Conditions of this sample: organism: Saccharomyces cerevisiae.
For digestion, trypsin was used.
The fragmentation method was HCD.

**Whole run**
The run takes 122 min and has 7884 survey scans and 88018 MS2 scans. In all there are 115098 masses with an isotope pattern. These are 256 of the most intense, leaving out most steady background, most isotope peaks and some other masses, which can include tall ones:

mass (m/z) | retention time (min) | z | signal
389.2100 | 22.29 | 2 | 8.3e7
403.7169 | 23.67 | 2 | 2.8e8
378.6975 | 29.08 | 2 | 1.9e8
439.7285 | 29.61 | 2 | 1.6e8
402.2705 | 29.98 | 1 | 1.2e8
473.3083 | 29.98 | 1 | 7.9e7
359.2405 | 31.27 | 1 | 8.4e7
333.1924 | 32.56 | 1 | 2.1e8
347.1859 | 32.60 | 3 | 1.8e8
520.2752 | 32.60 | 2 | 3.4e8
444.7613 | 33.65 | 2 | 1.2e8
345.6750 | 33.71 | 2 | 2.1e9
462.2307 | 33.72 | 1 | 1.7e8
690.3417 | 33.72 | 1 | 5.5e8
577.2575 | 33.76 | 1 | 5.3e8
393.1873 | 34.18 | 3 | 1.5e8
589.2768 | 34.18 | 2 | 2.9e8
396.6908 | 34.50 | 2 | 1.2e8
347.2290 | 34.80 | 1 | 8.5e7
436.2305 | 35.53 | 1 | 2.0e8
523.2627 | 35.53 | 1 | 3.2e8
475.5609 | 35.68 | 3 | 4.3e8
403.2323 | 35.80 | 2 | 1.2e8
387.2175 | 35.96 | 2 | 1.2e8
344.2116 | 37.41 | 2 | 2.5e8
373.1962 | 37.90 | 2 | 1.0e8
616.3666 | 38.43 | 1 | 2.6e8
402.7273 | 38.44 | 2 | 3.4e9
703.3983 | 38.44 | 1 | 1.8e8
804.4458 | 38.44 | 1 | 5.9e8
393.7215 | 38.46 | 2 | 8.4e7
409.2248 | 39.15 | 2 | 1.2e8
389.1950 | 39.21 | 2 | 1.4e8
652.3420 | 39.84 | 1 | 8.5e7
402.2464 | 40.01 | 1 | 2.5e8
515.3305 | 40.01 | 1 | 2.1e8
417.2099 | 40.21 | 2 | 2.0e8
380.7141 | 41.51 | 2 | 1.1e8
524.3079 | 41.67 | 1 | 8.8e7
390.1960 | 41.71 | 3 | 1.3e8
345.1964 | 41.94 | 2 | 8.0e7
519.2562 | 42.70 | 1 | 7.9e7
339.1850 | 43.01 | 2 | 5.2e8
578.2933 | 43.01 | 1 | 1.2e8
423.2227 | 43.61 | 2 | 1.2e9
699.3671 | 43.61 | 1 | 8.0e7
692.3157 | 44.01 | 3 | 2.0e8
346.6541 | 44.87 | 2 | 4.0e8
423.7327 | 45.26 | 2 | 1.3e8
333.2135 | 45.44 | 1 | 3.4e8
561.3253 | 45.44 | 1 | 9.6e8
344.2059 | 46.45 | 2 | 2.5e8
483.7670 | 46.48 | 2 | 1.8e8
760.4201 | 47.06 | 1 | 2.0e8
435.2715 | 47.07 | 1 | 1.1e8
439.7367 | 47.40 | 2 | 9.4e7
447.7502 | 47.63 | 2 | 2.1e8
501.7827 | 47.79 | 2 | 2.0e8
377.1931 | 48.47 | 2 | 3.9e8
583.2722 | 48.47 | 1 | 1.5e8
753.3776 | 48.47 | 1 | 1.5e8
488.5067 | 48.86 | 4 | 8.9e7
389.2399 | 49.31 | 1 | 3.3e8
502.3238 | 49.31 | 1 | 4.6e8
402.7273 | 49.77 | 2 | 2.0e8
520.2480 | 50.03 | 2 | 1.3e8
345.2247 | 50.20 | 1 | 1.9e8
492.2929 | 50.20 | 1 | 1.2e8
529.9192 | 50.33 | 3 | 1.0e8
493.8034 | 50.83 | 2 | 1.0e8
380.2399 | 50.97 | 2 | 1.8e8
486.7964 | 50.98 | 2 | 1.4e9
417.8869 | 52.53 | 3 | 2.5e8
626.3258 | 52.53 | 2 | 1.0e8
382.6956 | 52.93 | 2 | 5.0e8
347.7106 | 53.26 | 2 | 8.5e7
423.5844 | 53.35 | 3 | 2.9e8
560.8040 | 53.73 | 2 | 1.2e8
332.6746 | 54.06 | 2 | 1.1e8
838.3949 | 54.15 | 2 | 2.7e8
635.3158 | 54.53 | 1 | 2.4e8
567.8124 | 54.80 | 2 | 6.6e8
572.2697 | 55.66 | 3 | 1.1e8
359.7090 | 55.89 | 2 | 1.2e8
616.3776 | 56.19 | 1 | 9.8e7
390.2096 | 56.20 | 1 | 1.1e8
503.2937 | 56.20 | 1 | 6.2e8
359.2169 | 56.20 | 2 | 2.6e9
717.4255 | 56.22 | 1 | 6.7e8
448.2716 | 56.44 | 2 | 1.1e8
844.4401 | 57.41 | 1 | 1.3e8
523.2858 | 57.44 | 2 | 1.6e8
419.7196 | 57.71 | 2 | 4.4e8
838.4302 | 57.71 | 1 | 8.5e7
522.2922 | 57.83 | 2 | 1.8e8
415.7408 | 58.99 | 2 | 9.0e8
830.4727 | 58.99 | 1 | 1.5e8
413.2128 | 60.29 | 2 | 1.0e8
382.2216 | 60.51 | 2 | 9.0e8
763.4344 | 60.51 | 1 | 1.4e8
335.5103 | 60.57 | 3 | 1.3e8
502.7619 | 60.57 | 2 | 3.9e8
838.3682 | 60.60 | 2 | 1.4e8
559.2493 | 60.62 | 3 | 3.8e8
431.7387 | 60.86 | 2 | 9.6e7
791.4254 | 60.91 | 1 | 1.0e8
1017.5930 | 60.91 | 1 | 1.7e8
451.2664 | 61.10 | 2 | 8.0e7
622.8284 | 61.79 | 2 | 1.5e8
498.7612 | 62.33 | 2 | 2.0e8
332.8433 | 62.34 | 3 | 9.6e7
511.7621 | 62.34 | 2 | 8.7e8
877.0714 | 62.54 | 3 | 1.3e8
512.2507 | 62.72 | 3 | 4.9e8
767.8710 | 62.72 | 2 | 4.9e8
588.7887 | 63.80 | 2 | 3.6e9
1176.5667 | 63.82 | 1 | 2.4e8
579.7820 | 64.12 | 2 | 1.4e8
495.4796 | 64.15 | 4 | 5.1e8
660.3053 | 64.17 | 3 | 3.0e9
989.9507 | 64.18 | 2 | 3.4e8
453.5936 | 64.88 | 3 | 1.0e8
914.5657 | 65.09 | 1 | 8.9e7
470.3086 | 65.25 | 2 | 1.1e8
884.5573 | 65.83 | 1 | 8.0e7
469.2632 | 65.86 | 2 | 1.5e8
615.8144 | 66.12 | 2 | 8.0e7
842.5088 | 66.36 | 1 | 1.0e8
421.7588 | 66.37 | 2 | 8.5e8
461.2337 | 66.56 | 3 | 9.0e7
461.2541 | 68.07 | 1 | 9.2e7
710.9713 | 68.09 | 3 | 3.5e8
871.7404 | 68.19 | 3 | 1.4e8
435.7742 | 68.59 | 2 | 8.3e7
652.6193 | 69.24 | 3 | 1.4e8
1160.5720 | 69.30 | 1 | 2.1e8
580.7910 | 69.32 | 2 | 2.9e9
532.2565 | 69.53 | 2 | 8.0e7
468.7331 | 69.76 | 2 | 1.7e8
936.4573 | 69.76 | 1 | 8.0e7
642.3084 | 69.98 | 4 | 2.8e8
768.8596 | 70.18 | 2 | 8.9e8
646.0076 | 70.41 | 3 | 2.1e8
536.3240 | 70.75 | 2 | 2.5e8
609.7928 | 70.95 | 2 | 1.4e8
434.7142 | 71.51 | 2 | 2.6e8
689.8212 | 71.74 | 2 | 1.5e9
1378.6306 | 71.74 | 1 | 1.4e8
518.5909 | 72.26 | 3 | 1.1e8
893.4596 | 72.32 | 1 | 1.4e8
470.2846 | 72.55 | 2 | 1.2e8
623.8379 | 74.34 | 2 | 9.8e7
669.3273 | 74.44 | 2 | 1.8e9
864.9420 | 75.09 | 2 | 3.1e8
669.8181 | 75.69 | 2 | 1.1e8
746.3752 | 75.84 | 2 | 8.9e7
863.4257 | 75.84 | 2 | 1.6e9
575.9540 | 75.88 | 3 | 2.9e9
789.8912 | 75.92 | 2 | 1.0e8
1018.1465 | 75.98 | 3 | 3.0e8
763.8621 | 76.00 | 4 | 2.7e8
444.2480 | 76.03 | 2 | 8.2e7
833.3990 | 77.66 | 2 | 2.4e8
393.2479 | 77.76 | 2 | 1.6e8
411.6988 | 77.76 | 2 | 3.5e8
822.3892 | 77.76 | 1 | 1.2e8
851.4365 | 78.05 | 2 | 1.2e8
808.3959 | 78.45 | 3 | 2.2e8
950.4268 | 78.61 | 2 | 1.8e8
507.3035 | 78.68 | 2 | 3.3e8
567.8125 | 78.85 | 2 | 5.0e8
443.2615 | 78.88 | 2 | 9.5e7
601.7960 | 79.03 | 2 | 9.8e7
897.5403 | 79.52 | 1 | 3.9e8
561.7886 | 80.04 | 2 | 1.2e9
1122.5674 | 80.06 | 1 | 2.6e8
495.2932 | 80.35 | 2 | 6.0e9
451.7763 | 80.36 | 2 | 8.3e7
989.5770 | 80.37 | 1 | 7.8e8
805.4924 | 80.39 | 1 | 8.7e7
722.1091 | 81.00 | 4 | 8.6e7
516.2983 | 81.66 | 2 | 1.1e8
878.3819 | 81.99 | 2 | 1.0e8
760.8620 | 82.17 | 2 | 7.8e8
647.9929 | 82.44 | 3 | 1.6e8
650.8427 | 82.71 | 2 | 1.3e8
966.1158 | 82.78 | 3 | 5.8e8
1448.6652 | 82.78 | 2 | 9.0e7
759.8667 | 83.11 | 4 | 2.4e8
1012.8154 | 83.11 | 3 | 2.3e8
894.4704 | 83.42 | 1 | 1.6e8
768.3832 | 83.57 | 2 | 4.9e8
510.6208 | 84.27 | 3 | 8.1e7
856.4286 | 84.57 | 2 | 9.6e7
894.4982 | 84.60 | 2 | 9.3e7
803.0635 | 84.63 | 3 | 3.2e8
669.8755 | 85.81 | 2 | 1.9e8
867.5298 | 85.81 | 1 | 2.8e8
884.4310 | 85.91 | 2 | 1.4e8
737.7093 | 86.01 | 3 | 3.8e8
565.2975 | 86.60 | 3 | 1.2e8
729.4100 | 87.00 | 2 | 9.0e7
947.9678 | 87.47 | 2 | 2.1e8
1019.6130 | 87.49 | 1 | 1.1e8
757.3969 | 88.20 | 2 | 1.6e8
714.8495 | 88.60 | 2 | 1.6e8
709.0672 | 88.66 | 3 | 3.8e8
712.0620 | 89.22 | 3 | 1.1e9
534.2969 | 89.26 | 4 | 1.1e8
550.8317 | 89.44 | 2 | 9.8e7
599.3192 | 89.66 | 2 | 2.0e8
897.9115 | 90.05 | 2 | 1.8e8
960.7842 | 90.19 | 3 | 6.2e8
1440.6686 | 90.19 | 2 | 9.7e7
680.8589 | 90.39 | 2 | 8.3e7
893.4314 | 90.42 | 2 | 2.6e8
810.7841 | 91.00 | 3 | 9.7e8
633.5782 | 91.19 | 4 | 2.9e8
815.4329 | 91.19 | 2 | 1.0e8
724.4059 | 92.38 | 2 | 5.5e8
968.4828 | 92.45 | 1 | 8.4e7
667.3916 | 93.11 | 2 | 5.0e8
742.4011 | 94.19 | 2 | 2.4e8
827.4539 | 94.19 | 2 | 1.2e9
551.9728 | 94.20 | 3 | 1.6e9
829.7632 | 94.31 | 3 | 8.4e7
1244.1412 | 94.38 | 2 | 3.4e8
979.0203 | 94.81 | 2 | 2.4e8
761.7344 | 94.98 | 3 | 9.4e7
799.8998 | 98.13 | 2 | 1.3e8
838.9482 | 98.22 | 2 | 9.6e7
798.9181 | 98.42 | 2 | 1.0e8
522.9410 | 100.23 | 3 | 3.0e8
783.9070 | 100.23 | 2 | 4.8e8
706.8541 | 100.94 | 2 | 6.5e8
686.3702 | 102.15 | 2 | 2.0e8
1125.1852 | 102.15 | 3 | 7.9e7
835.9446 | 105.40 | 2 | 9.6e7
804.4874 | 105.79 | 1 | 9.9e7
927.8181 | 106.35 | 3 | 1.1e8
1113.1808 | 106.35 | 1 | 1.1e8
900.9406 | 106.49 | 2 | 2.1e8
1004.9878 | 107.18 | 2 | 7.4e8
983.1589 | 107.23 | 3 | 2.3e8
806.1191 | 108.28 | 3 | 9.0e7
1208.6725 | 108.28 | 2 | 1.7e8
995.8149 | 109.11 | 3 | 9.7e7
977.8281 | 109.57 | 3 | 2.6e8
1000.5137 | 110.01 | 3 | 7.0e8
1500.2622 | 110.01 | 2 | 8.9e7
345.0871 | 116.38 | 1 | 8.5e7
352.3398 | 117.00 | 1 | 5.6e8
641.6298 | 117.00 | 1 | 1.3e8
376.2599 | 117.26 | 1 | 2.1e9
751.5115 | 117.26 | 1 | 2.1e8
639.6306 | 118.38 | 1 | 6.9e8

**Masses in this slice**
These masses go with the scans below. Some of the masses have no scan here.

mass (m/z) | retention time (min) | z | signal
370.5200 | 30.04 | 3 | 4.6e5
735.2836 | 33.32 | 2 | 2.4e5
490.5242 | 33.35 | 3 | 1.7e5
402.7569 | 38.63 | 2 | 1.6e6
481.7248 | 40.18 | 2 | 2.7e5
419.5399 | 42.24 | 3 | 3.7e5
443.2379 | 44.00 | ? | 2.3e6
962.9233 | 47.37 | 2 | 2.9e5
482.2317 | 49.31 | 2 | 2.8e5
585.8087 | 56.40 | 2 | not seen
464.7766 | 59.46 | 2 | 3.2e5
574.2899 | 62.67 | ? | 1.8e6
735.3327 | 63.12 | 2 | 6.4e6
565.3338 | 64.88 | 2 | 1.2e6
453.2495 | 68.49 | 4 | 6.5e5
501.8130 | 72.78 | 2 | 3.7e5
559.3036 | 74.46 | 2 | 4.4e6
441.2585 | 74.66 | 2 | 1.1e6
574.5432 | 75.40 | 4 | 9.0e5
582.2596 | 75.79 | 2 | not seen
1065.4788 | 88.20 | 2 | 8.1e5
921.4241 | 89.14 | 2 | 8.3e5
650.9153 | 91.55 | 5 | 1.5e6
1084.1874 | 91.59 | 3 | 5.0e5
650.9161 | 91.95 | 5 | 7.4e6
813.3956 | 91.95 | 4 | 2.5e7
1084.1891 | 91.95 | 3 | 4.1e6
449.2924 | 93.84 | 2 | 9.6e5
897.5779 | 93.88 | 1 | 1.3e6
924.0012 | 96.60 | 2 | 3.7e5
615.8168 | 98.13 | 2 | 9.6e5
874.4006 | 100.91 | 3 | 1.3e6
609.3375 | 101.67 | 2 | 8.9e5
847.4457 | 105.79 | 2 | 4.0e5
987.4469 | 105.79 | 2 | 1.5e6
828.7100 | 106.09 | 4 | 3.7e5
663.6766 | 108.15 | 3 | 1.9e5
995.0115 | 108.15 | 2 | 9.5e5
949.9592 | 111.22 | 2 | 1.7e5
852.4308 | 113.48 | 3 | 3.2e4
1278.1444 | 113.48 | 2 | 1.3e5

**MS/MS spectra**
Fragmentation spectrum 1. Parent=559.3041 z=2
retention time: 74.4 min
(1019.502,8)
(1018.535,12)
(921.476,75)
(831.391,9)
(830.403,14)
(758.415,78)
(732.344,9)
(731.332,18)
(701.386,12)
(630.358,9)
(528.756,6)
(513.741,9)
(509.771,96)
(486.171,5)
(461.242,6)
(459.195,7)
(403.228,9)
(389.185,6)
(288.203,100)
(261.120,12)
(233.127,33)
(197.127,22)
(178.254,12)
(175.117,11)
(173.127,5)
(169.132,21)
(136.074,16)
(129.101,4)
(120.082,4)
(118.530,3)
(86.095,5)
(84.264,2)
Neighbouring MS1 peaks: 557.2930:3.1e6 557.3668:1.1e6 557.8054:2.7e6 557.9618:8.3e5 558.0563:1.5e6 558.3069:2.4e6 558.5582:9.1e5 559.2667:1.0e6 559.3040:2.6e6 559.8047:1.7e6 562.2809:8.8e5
First choice: VPYGANIDIR
Certainty: 99%
Explained peaks: 86.095 immonium L/I | 136.074 immonium Y | 169.132 a2 | 175.117 y1 | 197.127 b2 | 288.203 y2 | 403.228 y3 | 461.242 y8++ | 509.771 y9++ | 630.358 y5 | 701.386 y6 | 758.415 y7 | 830.403 b8 | 921.476 y8 | 1018.535 y9

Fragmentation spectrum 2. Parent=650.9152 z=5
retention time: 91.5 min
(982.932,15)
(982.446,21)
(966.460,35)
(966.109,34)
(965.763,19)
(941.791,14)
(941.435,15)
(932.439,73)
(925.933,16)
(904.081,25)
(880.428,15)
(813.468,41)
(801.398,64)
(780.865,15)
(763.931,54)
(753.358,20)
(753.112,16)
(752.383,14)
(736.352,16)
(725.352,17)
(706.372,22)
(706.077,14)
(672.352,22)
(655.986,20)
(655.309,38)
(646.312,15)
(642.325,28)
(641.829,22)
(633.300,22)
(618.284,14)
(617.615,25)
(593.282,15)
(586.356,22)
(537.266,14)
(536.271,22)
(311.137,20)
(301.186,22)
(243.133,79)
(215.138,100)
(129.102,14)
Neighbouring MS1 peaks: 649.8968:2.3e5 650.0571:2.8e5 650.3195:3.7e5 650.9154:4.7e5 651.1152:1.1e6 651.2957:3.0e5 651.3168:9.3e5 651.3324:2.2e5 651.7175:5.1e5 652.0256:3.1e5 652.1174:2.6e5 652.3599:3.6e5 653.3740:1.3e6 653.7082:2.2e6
First choice: LELGQGQYHSIEHYALHDNIMEEIEGPK
Certainty: 60%
Lower-ranked matches: something unlisted 40%
Explained peaks: 129.102 y1-H2O | 215.138 a2 | 243.133 b2 | 301.186 y3 | 672.352 y6 | 801.398 y7 | 904.081 y23+++ | 932.439 y8

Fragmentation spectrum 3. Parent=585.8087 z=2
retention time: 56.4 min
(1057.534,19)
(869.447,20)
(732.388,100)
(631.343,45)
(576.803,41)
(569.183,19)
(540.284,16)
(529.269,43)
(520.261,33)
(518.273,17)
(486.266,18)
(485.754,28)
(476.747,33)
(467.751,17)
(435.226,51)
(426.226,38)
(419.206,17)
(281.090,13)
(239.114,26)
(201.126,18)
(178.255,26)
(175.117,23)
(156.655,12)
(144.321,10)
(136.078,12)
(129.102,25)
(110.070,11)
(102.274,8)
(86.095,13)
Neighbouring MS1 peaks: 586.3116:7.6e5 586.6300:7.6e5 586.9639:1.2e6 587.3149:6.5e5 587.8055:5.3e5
First choice: ISTHTLVEDR
Certainty: 99%
Explained peaks: 86.095 immonium L/I | 110.070 immonium H | 175.117 y1 | 201.126 b2 | 239.114 internal TH | 426.226 y7-H2O++ | 435.226 y7++ | 476.747 y8-H2O++ | 485.754 y8++ | 520.261 y9-H2O++ | 529.269 y9++ | 540.284 b5 | 576.803 prec-H2O++ | 631.343 y5 | 732.388 y6 | 869.447 y7 | 1057.534 y9

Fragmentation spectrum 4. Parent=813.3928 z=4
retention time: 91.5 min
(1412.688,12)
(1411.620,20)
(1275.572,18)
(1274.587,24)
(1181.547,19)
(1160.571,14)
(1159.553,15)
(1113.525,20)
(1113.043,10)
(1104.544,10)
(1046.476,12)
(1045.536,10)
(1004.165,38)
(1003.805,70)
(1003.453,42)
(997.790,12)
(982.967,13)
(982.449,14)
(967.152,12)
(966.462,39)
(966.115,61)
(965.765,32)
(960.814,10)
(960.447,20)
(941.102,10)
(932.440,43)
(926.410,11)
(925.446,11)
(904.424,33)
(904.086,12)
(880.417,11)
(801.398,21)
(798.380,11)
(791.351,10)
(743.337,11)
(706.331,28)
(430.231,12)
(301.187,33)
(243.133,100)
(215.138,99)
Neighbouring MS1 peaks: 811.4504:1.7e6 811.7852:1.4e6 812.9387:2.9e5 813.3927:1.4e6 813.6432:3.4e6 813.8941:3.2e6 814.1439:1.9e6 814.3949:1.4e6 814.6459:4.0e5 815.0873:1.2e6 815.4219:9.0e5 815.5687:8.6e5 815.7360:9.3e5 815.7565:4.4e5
First choice: LELGQGQYHSIEHYALHDNIMEEIEGPK
Certainty: 99%
Explained peaks: 215.138 a2 | 243.133 b2 | 301.187 y3 | 430.231 y4 | 706.331 y12++ | 798.380 y14++ | 801.398 y7 | 904.086 y23+++ | 904.424 y23+++ 13C | 932.440 y8 | 941.102 b24+++ | 965.765 y25+++ | 1045.536 y9 | 1046.476 y27+++ | 1113.043 y19++ | 1113.525 b10 | 1159.553 y10 | 1181.547 y20++ | 1274.587 y11 | 1411.620 y12

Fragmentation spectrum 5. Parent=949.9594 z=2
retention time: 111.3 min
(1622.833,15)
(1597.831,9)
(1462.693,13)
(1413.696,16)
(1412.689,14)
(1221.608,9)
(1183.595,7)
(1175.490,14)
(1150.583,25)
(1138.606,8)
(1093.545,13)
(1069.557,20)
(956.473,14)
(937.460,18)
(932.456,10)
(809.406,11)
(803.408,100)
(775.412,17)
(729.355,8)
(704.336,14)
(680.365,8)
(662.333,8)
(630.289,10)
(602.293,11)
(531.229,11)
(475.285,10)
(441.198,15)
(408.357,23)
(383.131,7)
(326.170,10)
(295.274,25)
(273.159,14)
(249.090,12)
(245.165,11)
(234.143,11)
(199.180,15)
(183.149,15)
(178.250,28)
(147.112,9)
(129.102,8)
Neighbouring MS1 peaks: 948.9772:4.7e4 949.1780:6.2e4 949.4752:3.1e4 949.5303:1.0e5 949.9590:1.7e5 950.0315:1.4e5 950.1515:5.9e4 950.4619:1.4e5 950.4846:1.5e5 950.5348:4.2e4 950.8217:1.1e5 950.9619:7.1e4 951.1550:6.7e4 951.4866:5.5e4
First choice: M(ox)EPIDDILFEVTDAFK
Certainty: 45%
Lower-ranked matches: M(ox)EPIDDLLFEVTDAFK 45%
Mass alone cannot separate the I and L versions.
Explained peaks for the leading candidate: 129.102 y1-H2O | 147.112 y1 | 249.090 a2 | 326.170 internal PID | 441.198 internal PIDD | 680.365 y6 | 803.408 y14-NH3++ | 809.406 y7 | 956.473 y8 | 1069.557 y9 | 1412.689 y12 | 1413.696 y12 13C | 1622.833 y14

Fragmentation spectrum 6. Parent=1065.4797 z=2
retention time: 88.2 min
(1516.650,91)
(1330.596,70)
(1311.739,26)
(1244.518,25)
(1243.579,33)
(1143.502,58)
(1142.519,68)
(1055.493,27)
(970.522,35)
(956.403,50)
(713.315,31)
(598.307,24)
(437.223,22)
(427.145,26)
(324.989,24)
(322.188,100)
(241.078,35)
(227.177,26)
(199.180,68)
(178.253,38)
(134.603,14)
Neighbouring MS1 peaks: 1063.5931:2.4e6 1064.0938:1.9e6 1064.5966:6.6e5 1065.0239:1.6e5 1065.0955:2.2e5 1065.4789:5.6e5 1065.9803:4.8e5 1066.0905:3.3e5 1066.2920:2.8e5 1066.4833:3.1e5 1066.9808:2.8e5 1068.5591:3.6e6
First choice: IIEEEGESTSVNEFEDFR
Certainty: 99%
Explained peaks: 199.180 a2 | 227.177 b2 | 322.188 y2 | 437.223 y3 | 713.315 y5 | 956.403 y7 | 1055.493 y8 | 1142.519 y9 | 1243.579 y10 | 1330.596 y11 | 1516.650 y13

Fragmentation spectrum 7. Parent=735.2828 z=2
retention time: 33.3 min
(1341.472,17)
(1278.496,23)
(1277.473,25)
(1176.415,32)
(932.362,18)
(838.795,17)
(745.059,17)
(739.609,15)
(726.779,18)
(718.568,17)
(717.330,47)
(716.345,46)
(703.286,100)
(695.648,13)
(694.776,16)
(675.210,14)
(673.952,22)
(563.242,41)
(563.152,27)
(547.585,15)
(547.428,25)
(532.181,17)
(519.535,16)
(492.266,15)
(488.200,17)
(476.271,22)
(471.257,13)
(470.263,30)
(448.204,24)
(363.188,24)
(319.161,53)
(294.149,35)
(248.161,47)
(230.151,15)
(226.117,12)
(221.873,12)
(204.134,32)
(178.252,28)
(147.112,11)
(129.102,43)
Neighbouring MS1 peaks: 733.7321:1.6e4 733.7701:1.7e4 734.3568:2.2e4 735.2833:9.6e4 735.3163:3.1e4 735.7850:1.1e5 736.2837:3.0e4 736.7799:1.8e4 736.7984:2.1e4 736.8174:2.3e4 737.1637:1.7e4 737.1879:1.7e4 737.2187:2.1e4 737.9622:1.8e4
First choice: KDEDEEADEDM(ox)K
Certainty: 90%
Explained peaks: 129.102 y1-H2O | 147.112 y1 | 226.117 b2-H2O | 230.151 y2-CH4SO | 294.149 y2 | 488.200 b4 | 703.286 prec-CH4SO++ | 726.779 prec-NH3++ | 932.362 b8 | 1176.415 b10 | 1277.473 y11-CH4SO | 1341.472 y11

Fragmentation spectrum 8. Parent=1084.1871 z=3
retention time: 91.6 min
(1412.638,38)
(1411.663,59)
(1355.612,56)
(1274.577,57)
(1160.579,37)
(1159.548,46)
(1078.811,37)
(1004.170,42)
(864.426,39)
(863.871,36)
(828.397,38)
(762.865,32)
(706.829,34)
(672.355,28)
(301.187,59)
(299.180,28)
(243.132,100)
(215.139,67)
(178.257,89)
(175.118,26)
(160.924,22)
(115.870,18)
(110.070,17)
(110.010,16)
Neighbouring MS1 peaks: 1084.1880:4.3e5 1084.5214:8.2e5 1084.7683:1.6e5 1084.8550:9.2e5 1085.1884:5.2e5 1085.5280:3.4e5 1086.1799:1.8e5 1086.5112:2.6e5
The same neutral mass as scan 4, at another charge and at about the same time. Recurring here: that scan's b2, y3, y10 and y11.
First choice: LELGQGQYHSIEHYALHDNIMEEIEGPK
Certainty: 90%
Explained peaks: 110.070 immonium H | 215.139 a2 | 243.132 b2 | 301.187 y3 | 672.355 y6 | 762.865 y13++ | 828.397 b14++ | 1159.548 y10 | 1274.577 y11 | 1355.612 y23++ | 1411.663 y12

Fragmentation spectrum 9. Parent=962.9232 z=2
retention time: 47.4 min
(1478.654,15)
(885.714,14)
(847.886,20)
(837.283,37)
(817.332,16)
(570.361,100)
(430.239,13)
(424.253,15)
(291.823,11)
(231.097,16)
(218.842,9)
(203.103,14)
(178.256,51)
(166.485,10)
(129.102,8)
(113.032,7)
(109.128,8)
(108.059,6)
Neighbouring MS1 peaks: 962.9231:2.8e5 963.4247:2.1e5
First choice: TETDSGNNDEYEPPTKK
Certainty: 60%
Lower-ranked matches: something unlisted 40%
Explained peaks: 129.102 y1-H2O | 203.103 a2 | 231.097 b2 | 424.253 internal PPTK | 570.361 y5 | 847.886 y15++ | 1478.654 y13

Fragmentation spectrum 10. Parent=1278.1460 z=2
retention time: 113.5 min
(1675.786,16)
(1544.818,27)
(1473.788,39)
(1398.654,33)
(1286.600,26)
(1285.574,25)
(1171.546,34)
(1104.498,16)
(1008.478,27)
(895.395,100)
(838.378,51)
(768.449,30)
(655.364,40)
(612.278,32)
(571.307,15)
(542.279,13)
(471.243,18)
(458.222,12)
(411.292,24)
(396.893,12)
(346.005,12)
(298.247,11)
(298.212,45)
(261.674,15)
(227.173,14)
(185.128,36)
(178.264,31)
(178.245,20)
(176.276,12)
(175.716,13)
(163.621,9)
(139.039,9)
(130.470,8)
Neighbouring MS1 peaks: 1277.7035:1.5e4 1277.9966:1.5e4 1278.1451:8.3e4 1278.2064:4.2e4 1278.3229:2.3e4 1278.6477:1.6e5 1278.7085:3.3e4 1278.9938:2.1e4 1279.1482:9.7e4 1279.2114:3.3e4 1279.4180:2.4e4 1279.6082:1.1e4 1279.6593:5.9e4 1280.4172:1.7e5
First choice: AILLEDIIEM(ox)LNYLGPEGYMNK
Certainty: 99%
Explained peaks: 185.128 b2 | 227.173 internal IL | 298.212 b3 | 411.292 b4 | 471.243 internal LLED | 612.278 y5 | 655.364 b6 | 768.449 b7 | 838.378 y7 | 895.395 y8 | 1008.478 y9 | 1171.546 y10 | 1285.574 y11 | 1398.654 y12

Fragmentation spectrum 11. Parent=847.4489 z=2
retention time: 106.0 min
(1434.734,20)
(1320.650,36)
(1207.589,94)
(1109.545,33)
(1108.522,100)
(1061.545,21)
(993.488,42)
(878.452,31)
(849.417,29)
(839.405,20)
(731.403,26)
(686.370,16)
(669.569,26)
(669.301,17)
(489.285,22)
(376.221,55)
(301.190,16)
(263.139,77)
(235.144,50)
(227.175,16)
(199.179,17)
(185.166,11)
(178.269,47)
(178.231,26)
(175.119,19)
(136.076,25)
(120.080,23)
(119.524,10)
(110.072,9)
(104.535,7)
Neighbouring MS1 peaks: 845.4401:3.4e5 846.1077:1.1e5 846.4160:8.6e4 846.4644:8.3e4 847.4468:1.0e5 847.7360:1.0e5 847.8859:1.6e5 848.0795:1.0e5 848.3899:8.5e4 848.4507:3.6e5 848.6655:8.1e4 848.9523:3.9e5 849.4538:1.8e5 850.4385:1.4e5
First choice: ILFLVDSSWSAGKDR
Certainty: 90%
Explained peaks: 120.080 immonium F | 175.119 y1 | 199.179 a2 | 227.175 b2 | 993.488 y9 | 1108.522 y10 | 1207.589 y11 | 1320.650 y12

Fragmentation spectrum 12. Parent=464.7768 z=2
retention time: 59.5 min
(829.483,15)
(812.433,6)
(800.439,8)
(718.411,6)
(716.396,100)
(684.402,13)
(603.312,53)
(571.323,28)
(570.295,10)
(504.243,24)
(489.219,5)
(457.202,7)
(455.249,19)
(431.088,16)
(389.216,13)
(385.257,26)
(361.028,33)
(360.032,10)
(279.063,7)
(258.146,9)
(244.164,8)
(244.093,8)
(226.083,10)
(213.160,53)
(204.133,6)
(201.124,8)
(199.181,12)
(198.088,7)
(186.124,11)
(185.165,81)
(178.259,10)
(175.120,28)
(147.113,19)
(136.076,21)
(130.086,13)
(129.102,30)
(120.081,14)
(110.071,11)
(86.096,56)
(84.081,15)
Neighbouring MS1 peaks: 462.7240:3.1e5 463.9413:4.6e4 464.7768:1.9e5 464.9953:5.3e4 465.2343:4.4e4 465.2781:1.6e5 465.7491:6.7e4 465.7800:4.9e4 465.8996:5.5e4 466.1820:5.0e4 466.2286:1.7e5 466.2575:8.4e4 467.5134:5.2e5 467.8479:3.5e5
First choice: VLIVDNQK
Certainty: 99%
Explained peaks: 84.081 immonium K-NH3 | 86.096 immonium L/I | 129.102 y1-H2O | 130.086 y1-NH3 | 147.113 y1 | 185.165 a2 | 213.160 b2 | 258.146 y2-NH3 | 389.216 y3 | 457.202 internal VDNQ | 504.243 y4 | 603.312 y5 | 716.396 y6 | 829.483 y7

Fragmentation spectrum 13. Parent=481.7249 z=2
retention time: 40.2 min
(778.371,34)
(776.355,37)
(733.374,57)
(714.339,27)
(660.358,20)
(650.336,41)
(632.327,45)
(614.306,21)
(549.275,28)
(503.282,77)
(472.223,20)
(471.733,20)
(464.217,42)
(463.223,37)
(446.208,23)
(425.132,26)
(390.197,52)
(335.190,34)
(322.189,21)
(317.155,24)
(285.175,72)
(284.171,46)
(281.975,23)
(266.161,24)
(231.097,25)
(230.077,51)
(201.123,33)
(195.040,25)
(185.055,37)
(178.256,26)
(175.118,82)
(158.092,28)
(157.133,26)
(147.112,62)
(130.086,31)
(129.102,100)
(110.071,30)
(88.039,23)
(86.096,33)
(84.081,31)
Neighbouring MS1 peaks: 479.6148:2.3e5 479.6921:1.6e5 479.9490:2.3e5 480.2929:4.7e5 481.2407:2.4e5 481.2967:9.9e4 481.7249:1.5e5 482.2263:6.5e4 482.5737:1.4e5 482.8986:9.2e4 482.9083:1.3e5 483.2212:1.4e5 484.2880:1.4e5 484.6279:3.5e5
First choice: DNTEINEK
Certainty: 98%
Explained peaks: 84.081 immonium K-NH3 | 86.096 immonium L/I | 88.039 a1 | 129.102 y1-H2O | 130.086 y1-NH3 | 147.112 y1 | 230.077 b2 | 390.197 y3 | 503.282 y4 | 614.306 y5-H2O | 632.327 y5 | 733.374 y6

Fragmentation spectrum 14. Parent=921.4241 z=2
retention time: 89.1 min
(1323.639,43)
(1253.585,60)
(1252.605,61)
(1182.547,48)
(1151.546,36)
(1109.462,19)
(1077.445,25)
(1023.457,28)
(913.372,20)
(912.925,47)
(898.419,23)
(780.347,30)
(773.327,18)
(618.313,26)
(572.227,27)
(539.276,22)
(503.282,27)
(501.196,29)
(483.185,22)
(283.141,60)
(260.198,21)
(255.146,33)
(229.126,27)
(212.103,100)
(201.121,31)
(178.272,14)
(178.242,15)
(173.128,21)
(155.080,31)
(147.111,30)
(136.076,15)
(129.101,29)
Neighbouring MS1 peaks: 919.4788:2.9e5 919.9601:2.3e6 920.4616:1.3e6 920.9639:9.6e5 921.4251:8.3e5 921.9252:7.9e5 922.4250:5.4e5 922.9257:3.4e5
First choice: DSNTTATKEEFDDQLK
Certainty: 99%
Explained peaks: 129.101 y1-H2O | 147.111 y1 | 260.198 y2 | 501.196 b5-H2O | 503.282 y4 | 572.227 b6-H2O | 618.313 y5 | 912.925 prec-NH3++ | 1023.457 y8 | 1151.546 y9 | 1252.605 y10 | 1323.639 y11

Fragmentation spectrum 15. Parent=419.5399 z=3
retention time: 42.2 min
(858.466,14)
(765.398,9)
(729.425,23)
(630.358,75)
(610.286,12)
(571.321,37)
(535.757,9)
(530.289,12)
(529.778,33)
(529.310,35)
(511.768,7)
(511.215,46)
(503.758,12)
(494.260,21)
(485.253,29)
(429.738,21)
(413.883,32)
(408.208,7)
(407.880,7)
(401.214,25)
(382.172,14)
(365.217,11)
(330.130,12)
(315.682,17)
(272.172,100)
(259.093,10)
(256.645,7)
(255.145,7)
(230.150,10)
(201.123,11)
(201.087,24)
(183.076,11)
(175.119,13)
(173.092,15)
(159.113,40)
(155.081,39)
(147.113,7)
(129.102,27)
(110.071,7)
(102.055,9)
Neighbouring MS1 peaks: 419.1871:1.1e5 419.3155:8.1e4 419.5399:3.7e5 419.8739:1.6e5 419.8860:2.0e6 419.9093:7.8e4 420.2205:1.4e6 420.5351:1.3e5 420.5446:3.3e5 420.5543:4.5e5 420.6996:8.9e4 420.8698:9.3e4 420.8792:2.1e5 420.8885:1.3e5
First choice: SVSAM(ox)GHPAVER
Certainty: 90%
Explained peaks: 102.055 immonium E | 110.071 immonium H | 159.113 a2 | 175.119 y1 | 503.758 y10-CH4SO++ | 535.757 y10++ | 571.321 y5 | 765.398 y7
Another precursor seems to contribute: QAAEEVTKEPR [z=3] - 272.172 y2 | 401.214 y3 | 529.310 y4 | 630.358 y5 | 729.425 y6 | 858.466 y7

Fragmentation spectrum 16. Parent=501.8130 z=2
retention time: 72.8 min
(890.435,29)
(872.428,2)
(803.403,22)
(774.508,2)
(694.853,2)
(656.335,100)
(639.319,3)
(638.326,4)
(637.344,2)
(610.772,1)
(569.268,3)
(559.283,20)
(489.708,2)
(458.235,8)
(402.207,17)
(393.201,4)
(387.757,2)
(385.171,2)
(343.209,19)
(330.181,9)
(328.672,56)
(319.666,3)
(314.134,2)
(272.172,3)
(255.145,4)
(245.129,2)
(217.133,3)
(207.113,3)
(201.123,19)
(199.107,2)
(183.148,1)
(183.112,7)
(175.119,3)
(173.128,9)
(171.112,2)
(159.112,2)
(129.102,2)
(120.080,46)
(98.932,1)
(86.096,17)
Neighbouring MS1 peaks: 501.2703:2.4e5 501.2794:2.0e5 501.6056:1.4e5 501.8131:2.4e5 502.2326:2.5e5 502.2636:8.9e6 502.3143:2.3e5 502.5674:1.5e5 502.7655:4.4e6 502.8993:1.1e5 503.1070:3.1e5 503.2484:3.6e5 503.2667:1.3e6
First choice: no reliable match
A peptide near this m/z would explain some peaks: ISFPTDAPR [z=2] - 175.119 y1 | 201.123 b2 | 272.172 y2 | 343.209 y3 | 458.235 y4 | 559.283 y5 | 656.335 y6 | 803.403 y7 | 890.435 y8

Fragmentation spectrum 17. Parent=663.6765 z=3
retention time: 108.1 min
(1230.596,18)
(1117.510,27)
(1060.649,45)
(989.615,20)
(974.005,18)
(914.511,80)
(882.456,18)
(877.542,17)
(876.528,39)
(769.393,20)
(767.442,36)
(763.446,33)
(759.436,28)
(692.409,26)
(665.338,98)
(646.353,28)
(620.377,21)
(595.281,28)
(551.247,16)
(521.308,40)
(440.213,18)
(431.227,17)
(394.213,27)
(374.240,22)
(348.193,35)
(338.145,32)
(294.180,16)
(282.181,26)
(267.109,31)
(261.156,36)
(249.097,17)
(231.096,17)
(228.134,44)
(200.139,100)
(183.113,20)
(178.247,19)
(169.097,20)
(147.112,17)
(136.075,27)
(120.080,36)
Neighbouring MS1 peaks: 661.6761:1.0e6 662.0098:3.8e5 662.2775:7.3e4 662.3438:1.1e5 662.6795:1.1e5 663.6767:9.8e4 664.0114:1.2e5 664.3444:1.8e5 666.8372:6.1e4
First choice: NITEVGTM(ox)NVFFVFLNK
Certainty: 99%
Explained peaks: 120.080 immonium F | 147.112 y1 | 200.139 a2 | 228.134 b2 | 261.156 y2 | 374.240 y3 | 394.213 internal VFF | 440.213 b4-H2O | 521.308 y4 | 620.377 y5 | 767.442 y6 | 914.511 y7

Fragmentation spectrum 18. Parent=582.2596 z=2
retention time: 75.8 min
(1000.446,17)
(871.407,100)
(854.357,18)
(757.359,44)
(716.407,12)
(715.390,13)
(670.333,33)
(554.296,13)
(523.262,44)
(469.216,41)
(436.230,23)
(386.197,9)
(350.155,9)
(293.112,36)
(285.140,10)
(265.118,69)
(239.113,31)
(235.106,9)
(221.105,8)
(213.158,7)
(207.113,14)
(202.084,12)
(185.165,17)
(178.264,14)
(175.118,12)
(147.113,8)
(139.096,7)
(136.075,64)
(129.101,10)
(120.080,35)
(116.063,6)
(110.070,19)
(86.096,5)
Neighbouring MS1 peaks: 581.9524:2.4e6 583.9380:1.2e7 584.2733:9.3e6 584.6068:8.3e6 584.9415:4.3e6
First choice: YENSFSGFGR
Certainty: 99%
Explained peaks: 120.080 immonium F | 136.075 immonium Y | 175.118 y1 | 207.113 internal SF-CO | 235.106 internal SF | 265.118 a2 | 293.112 b2 | 436.230 y4 | 523.262 y5 | 670.333 y6 | 757.359 y7 | 871.407 y8 | 1000.446 y9

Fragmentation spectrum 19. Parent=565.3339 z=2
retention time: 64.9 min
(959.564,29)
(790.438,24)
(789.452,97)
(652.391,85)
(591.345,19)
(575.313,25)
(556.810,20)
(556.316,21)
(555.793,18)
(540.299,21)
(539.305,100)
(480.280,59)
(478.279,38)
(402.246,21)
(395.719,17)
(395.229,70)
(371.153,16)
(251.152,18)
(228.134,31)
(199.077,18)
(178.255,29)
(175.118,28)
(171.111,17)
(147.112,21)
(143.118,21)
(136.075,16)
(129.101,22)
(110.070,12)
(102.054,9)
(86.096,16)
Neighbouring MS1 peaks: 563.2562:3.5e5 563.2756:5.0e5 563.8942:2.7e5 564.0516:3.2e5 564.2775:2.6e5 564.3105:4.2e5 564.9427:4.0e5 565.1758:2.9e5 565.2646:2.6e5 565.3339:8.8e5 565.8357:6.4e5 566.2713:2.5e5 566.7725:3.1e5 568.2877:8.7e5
First choice: GIGLHIHNIR
Certainty: 99%
Explained peaks: 86.096 immonium L/I | 110.070 immonium H | 143.118 a2 | 171.111 b2 | 175.118 y1 | 228.134 b3 | 251.152 internal LH | 395.229 y6++ | 402.246 y3 | 478.279 b5 | 480.280 y8++ | 539.305 y4 | 556.810 prec-NH3++ | 652.391 y5 | 789.452 y6 | 959.564 y8

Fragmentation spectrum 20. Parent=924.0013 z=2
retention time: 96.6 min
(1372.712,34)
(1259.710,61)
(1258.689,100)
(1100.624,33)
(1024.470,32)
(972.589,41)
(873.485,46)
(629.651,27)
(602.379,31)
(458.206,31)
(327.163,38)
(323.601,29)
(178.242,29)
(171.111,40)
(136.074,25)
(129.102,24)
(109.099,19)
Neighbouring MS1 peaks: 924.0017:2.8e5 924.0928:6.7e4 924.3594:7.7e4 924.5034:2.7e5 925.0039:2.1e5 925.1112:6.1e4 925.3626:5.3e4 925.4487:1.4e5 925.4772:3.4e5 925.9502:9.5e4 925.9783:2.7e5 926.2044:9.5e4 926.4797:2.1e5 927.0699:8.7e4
First choice: AVSSMISAQVAAEGLIATK
Certainty: 90%
Explained peaks: 129.102 y1-H2O | 171.111 b2 | 327.163 b4-H2O | 458.206 b5-H2O | 602.379 y6 | 873.485 y9 | 1100.624 y11 | 1258.689 y13

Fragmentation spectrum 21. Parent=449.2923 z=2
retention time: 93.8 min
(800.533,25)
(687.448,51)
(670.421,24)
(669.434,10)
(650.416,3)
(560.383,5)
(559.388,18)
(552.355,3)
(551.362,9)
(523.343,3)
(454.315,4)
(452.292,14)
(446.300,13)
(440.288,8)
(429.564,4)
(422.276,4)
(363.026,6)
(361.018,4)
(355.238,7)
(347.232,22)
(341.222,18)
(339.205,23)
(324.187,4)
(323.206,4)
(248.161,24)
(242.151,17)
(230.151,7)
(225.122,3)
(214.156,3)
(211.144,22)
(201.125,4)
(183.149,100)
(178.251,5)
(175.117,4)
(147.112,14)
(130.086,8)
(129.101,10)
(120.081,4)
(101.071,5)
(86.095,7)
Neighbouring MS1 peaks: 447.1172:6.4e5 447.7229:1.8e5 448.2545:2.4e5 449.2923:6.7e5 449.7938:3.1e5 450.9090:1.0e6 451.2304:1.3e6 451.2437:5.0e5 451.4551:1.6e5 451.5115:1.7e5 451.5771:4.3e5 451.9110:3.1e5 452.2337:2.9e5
First choice: PIQLVVTK
Certainty: 99%
Explained peaks: 86.095 immonium L/I | 101.071 immonium Q | 130.086 y1-NH3 | 147.112 y1 | 183.149 a2 | 201.125 internal VT | 211.144 b2 | 214.156 internal IQ-CO | 230.151 y2-H2O | 242.151 internal IQ | 248.161 y2 | 339.205 b3 | 341.222 internal QLV | 347.232 y3 | 355.238 internal IQL | 440.288 prec-H2O++ | 446.300 y4 | 452.292 b4 | 551.362 b5 | 559.388 y5 | 650.416 b6 | 669.434 y6-H2O | 670.421 y6-NH3 | 687.448 y6 | 800.533 y7

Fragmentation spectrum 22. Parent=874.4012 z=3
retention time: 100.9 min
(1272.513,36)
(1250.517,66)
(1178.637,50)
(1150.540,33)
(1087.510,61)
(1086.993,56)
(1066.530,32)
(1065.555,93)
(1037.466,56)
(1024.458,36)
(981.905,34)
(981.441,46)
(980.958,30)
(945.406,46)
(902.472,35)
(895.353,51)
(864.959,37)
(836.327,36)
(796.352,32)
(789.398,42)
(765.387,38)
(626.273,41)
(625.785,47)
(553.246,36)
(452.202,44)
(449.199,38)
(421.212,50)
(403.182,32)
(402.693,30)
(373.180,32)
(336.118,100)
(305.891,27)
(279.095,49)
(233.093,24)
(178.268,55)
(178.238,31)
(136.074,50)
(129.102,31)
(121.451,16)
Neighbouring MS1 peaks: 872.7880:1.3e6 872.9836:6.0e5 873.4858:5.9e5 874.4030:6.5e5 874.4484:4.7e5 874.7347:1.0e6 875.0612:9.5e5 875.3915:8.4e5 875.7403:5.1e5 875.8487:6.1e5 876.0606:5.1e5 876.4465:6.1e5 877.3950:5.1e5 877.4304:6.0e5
First choice: YDGIVLATMGAGSLPEEVNETC(pam)MK + a sodium ion in place of a proton (+21.982 Da) (site open)
Certainty: 40%
Lower-ranked matches: something unlisted 60%
Explained peaks: 129.102 y1-H2O | 136.074 immonium Y | 279.095 b2 | 336.118 b3 | 449.199 b4 | 452.202 y3 | 553.246 y4 | 945.406 y17++ | 1024.458 y8 | 1037.466 y19++ | 1086.993 y20++ | 1272.513 y10

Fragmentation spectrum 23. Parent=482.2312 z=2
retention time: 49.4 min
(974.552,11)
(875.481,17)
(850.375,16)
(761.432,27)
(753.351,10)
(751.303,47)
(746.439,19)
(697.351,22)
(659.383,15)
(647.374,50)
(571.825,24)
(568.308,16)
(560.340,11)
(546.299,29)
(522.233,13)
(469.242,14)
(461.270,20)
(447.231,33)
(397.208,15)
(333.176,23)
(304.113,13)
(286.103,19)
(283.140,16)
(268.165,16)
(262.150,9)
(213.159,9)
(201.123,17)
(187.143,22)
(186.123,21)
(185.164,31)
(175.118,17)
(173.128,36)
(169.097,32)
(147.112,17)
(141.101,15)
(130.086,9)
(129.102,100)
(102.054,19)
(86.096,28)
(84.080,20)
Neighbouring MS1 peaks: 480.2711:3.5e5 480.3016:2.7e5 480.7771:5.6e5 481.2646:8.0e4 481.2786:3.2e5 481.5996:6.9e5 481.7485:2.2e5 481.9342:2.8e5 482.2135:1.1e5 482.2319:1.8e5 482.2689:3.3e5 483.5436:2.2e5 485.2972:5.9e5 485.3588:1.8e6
First choice: IVNDMESR
Certainty: 98%
Explained peaks: 86.096 immonium L/I | 102.054 immonium E | 175.118 y1 | 185.164 a2 | 213.159 b2 | 262.150 y2 | 522.233 y4 | 751.303 y6 | 850.375 y7

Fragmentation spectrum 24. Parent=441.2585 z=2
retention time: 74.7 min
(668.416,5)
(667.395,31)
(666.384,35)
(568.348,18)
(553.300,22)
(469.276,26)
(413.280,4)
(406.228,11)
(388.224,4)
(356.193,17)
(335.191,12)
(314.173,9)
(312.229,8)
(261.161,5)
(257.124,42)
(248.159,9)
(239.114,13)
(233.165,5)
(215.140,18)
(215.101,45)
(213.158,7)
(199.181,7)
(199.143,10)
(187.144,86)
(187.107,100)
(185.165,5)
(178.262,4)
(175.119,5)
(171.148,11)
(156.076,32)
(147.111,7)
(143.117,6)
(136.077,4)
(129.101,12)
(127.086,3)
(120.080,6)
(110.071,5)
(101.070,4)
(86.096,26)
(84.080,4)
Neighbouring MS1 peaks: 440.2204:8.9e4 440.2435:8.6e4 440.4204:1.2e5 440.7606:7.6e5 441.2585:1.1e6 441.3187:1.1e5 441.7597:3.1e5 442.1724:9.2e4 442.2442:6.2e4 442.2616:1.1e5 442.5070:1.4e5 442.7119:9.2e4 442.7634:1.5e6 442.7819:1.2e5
First choice: DVVVLVTH
Certainty: 99%
Explained peaks: 86.096 immonium L/I | 110.071 immonium H | 156.076 y1 | 171.148 internal VV-CO | 185.165 internal VL-CO | 187.107 a2 | 199.143 internal VV | 213.158 internal VL | 215.101 b2 | 239.114 y2-H2O | 257.124 y2 | 312.229 internal VVL | 314.173 b3 | 356.193 y3 | 469.276 y4 | 568.348 y5

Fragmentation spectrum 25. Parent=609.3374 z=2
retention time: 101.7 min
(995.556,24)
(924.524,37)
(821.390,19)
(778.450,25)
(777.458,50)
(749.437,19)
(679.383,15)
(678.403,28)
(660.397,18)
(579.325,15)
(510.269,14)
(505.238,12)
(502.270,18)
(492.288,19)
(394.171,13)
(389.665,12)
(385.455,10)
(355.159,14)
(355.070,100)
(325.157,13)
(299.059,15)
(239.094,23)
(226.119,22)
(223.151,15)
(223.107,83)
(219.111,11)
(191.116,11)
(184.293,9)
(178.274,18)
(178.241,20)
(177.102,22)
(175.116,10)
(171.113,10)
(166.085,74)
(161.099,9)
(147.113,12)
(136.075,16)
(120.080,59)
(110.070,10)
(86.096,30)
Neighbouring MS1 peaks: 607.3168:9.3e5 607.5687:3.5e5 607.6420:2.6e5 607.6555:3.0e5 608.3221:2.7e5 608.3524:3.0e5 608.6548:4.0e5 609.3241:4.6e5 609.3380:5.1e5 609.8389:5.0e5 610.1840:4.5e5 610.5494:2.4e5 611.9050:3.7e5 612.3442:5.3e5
First choice: IGAIHSVVFAGF
Certainty: 99%
Explained peaks: 86.096 immonium L/I | 110.070 immonium H | 120.080 immonium F | 166.085 y1 | 171.113 b2 | 191.116 internal FA-CO | 219.111 internal FA | 223.107 y2 | 492.288 b5 | 579.325 b6 | 678.403 b7 | 777.458 b8 | 924.524 b9 | 995.556 b10

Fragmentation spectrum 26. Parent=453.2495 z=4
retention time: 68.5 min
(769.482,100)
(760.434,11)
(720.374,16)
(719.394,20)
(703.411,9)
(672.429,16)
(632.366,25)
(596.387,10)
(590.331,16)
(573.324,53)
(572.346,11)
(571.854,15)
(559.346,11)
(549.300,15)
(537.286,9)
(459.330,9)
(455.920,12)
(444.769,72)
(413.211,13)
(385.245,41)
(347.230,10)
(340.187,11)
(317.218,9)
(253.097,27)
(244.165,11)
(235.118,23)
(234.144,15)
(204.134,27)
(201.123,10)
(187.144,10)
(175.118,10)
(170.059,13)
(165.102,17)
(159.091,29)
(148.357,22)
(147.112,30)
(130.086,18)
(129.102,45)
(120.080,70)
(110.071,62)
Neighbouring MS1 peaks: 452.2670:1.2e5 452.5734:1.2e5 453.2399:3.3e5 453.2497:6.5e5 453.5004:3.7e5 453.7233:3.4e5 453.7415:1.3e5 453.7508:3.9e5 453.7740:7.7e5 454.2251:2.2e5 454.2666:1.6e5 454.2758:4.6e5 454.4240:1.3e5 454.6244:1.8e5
First choice: FQAVHEFQNLHALKK
Certainty: 60%
Lower-ranked matches: something unlisted 40%
Explained peaks: 110.071 immonium H | 120.080 immonium F | 129.102 y1-H2O | 130.086 y1-NH3 | 147.112 y1 | 459.330 y4 | 596.387 y5

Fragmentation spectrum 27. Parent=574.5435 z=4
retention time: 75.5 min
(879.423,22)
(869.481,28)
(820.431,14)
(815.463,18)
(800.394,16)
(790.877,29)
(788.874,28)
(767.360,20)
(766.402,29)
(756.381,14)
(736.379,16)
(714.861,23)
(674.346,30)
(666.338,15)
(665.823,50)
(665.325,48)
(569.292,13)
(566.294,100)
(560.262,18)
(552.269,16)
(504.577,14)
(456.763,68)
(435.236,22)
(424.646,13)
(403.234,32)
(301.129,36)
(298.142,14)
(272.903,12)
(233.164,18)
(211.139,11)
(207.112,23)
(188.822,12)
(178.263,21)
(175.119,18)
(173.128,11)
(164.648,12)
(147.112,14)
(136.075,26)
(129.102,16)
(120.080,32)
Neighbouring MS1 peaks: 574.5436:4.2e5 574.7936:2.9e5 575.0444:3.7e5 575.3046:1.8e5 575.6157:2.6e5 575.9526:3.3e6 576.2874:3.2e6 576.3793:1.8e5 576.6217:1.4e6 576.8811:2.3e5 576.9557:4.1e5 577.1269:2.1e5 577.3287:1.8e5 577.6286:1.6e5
First choice: YHHLTDQHSPLVTSIYIDR
Certainty: 99%
Explained peaks: 136.075 immonium Y | 175.119 y1 | 301.129 b2 | 403.234 y3 | 435.236 internal HSPL | 560.262 b9++ | 566.294 y4 | 665.325 b11++ | 665.823 b11++ 13C | 714.861 b12++ | 756.381 b13-H2O++ | 766.402 y6 | 767.360 b6 | 800.394 b14-NH3++

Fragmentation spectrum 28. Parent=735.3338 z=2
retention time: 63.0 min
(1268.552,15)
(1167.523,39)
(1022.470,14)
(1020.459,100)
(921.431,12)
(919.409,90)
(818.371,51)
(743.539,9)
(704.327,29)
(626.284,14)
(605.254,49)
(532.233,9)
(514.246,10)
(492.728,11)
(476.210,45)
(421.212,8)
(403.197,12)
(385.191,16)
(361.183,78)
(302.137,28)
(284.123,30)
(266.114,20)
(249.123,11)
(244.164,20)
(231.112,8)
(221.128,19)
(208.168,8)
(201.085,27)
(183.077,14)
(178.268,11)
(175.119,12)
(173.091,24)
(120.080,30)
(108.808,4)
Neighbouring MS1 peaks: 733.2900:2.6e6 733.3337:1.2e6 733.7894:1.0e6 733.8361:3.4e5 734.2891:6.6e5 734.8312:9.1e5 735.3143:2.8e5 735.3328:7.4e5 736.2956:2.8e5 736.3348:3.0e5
First choice: unknown

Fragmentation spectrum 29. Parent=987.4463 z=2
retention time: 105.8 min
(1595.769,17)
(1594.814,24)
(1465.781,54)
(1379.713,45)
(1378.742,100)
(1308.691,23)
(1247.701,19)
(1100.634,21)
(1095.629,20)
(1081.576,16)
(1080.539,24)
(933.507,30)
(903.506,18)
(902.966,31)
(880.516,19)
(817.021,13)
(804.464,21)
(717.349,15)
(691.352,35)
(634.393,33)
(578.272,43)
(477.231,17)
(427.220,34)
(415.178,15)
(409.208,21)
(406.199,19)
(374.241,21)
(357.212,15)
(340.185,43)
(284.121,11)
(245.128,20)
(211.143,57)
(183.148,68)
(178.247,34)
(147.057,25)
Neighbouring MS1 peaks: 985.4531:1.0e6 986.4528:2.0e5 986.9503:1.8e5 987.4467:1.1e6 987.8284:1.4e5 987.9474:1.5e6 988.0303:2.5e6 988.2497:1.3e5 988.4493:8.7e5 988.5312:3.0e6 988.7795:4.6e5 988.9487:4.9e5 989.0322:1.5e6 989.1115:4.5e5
First choice: TGC[+71.0371]GEM[+15.9949]DLFEILTAGSDK
Certainty: 90%
Explained peaks: 406.199 y4 | 477.231 y5 | 578.272 y6 | 691.352 y7 | 933.507 y9 | 1080.539 y10 | 1308.691 y12

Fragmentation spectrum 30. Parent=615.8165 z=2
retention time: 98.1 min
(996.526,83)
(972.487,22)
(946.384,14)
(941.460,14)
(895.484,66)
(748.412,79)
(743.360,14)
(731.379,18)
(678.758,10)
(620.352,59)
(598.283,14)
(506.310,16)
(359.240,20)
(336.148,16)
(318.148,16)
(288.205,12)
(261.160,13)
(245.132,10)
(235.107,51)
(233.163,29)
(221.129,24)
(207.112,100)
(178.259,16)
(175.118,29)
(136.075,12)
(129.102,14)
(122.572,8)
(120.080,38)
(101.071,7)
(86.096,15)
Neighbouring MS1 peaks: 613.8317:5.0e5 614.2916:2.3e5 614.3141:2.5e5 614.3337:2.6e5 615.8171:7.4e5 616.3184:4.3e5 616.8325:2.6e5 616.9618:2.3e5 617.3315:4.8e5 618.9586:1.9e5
First choice: SFTFQNFALR
Certainty: 99%
Explained peaks: 86.096 immonium L/I | 101.071 immonium Q | 120.080 immonium F | 175.118 y1 | 207.112 a2 | 235.107 b2 | 288.205 y2 | 318.148 b3-H2O | 359.240 y3 | 506.310 y4 | 620.352 y5 | 731.379 y6-NH3 | 748.412 y6 | 895.484 y7 | 996.526 y8

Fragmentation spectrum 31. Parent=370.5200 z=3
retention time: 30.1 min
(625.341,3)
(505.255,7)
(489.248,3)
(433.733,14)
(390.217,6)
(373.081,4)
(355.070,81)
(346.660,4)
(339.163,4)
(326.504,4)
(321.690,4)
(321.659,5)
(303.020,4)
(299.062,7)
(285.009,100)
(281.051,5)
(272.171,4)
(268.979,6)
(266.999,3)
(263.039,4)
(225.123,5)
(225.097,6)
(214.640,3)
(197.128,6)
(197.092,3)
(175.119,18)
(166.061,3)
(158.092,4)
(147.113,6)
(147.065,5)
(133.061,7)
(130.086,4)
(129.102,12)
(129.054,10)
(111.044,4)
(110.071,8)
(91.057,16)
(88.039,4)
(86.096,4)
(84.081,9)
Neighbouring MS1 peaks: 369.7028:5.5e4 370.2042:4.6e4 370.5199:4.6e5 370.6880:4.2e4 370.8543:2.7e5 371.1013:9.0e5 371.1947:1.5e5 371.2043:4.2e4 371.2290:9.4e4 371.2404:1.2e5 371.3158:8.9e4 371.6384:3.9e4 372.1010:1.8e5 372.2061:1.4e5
First choice: DQSHVDRPR
Certainty: 99%
Explained peaks: 88.039 a1 | 110.071 immonium H | 158.092 y1-NH3 | 175.119 y1 | 214.640 y3++ | 272.171 y2 | 321.690 y5++ | 390.217 y6++ | 433.733 y7++ | 489.248 y8-NH3++ | 625.341 y5-NH3

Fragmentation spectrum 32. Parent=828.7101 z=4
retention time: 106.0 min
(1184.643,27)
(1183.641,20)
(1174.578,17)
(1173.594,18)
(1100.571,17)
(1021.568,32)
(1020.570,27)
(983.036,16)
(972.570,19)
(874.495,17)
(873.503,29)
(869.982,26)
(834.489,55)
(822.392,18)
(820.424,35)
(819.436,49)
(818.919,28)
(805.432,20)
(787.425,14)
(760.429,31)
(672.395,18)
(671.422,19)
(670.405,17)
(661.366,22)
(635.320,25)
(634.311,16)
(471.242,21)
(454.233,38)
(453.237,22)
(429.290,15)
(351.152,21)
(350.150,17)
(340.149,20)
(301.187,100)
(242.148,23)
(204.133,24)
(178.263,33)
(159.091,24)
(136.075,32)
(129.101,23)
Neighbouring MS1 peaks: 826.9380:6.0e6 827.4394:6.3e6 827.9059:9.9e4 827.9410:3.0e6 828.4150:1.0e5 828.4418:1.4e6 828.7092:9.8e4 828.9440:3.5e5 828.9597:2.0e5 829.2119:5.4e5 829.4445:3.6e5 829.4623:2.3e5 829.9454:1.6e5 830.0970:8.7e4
First choice: ILKPYLSLHEMTIQAPAGFTQVLVNATLSR
Certainty: 60%
Lower-ranked matches: something unlisted 40%
Explained peaks: 136.075 immonium Y | 661.366 y6 | 760.429 y7 | 787.425 y15++ | 869.982 b15++ | 873.503 y8 | 972.570 y9 | 1183.641 y22-H2O++ | 1184.643 y11-NH3

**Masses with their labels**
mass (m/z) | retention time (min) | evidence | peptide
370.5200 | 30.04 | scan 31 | DQSHVDRPR
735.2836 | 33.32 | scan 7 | KDEDEEADEDM(ox)K
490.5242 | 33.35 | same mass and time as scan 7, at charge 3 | KDEDEEADEDM(ox)K
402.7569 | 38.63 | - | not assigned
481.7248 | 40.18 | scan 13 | DNTEINEK
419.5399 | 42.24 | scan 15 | SVSAM(ox)GHPAVER
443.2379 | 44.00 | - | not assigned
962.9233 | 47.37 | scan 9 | TETDSGNNDEYEPPTKK (uncertain)
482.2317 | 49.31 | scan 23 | IVNDMESR
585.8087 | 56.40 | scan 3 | ISTHTLVEDR
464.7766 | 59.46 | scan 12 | VLIVDNQK
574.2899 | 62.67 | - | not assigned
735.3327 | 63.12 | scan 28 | not assigned
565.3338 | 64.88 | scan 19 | GIGLHIHNIR
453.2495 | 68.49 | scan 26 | FQAVHEFQNLHALKK (uncertain)
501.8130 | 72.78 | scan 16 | not assigned
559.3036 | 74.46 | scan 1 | VPYGANIDIR
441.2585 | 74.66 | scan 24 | DVVVLVTH
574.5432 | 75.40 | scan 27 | YHHLTDQHSPLVTSIYIDR
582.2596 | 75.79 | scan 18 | YENSFSGFGR
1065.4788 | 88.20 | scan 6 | IIEEEGESTSVNEFEDFR
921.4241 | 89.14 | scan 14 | DSNTTATKEEFDDQLK
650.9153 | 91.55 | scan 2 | LELGQGQYHSIEHYALHDNIMEEIEGPK (uncertain)
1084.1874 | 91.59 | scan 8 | LELGQGQYHSIEHYALHDNIMEEIEGPK
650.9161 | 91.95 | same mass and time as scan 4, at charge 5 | LELGQGQYHSIEHYALHDNIMEEIEGPK
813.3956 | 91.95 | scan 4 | LELGQGQYHSIEHYALHDNIMEEIEGPK
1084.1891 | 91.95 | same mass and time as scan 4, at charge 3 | LELGQGQYHSIEHYALHDNIMEEIEGPK
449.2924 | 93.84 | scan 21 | PIQLVVTK
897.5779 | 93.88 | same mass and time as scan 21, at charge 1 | PIQLVVTK
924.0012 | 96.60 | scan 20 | AVSSMISAQVAAEGLIATK
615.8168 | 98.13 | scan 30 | SFTFQNFALR
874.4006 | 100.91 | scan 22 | YDGIVLATMGAGSLPEEVNETC(pam)MK with a sodium ion in place of a proton (+21.982 Da) (unlocalised) (only a guess)
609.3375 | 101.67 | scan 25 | IGAIHSVVFAGF
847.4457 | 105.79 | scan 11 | ILFLVDSSWSAGKDR
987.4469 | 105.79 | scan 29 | TGC[+71.0371]GEM[+15.9949]DLFEILTAGSDK
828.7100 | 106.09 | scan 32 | ILKPYLSLHEMTIQAPAGFTQVLVNATLSR (uncertain)
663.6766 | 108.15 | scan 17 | NITEVGTM(ox)NVFFVFLNK
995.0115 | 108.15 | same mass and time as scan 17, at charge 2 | NITEVGTM(ox)NVFFVFLNK
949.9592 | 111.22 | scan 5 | M(ox)EPIDDILFEVTDAFK (I or L uncertain)
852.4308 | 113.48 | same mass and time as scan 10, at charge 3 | AILLEDIIEM(ox)LNYLGPEGYMNK
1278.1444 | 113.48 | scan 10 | AILLEDIIEM(ox)LNYLGPEGYMNK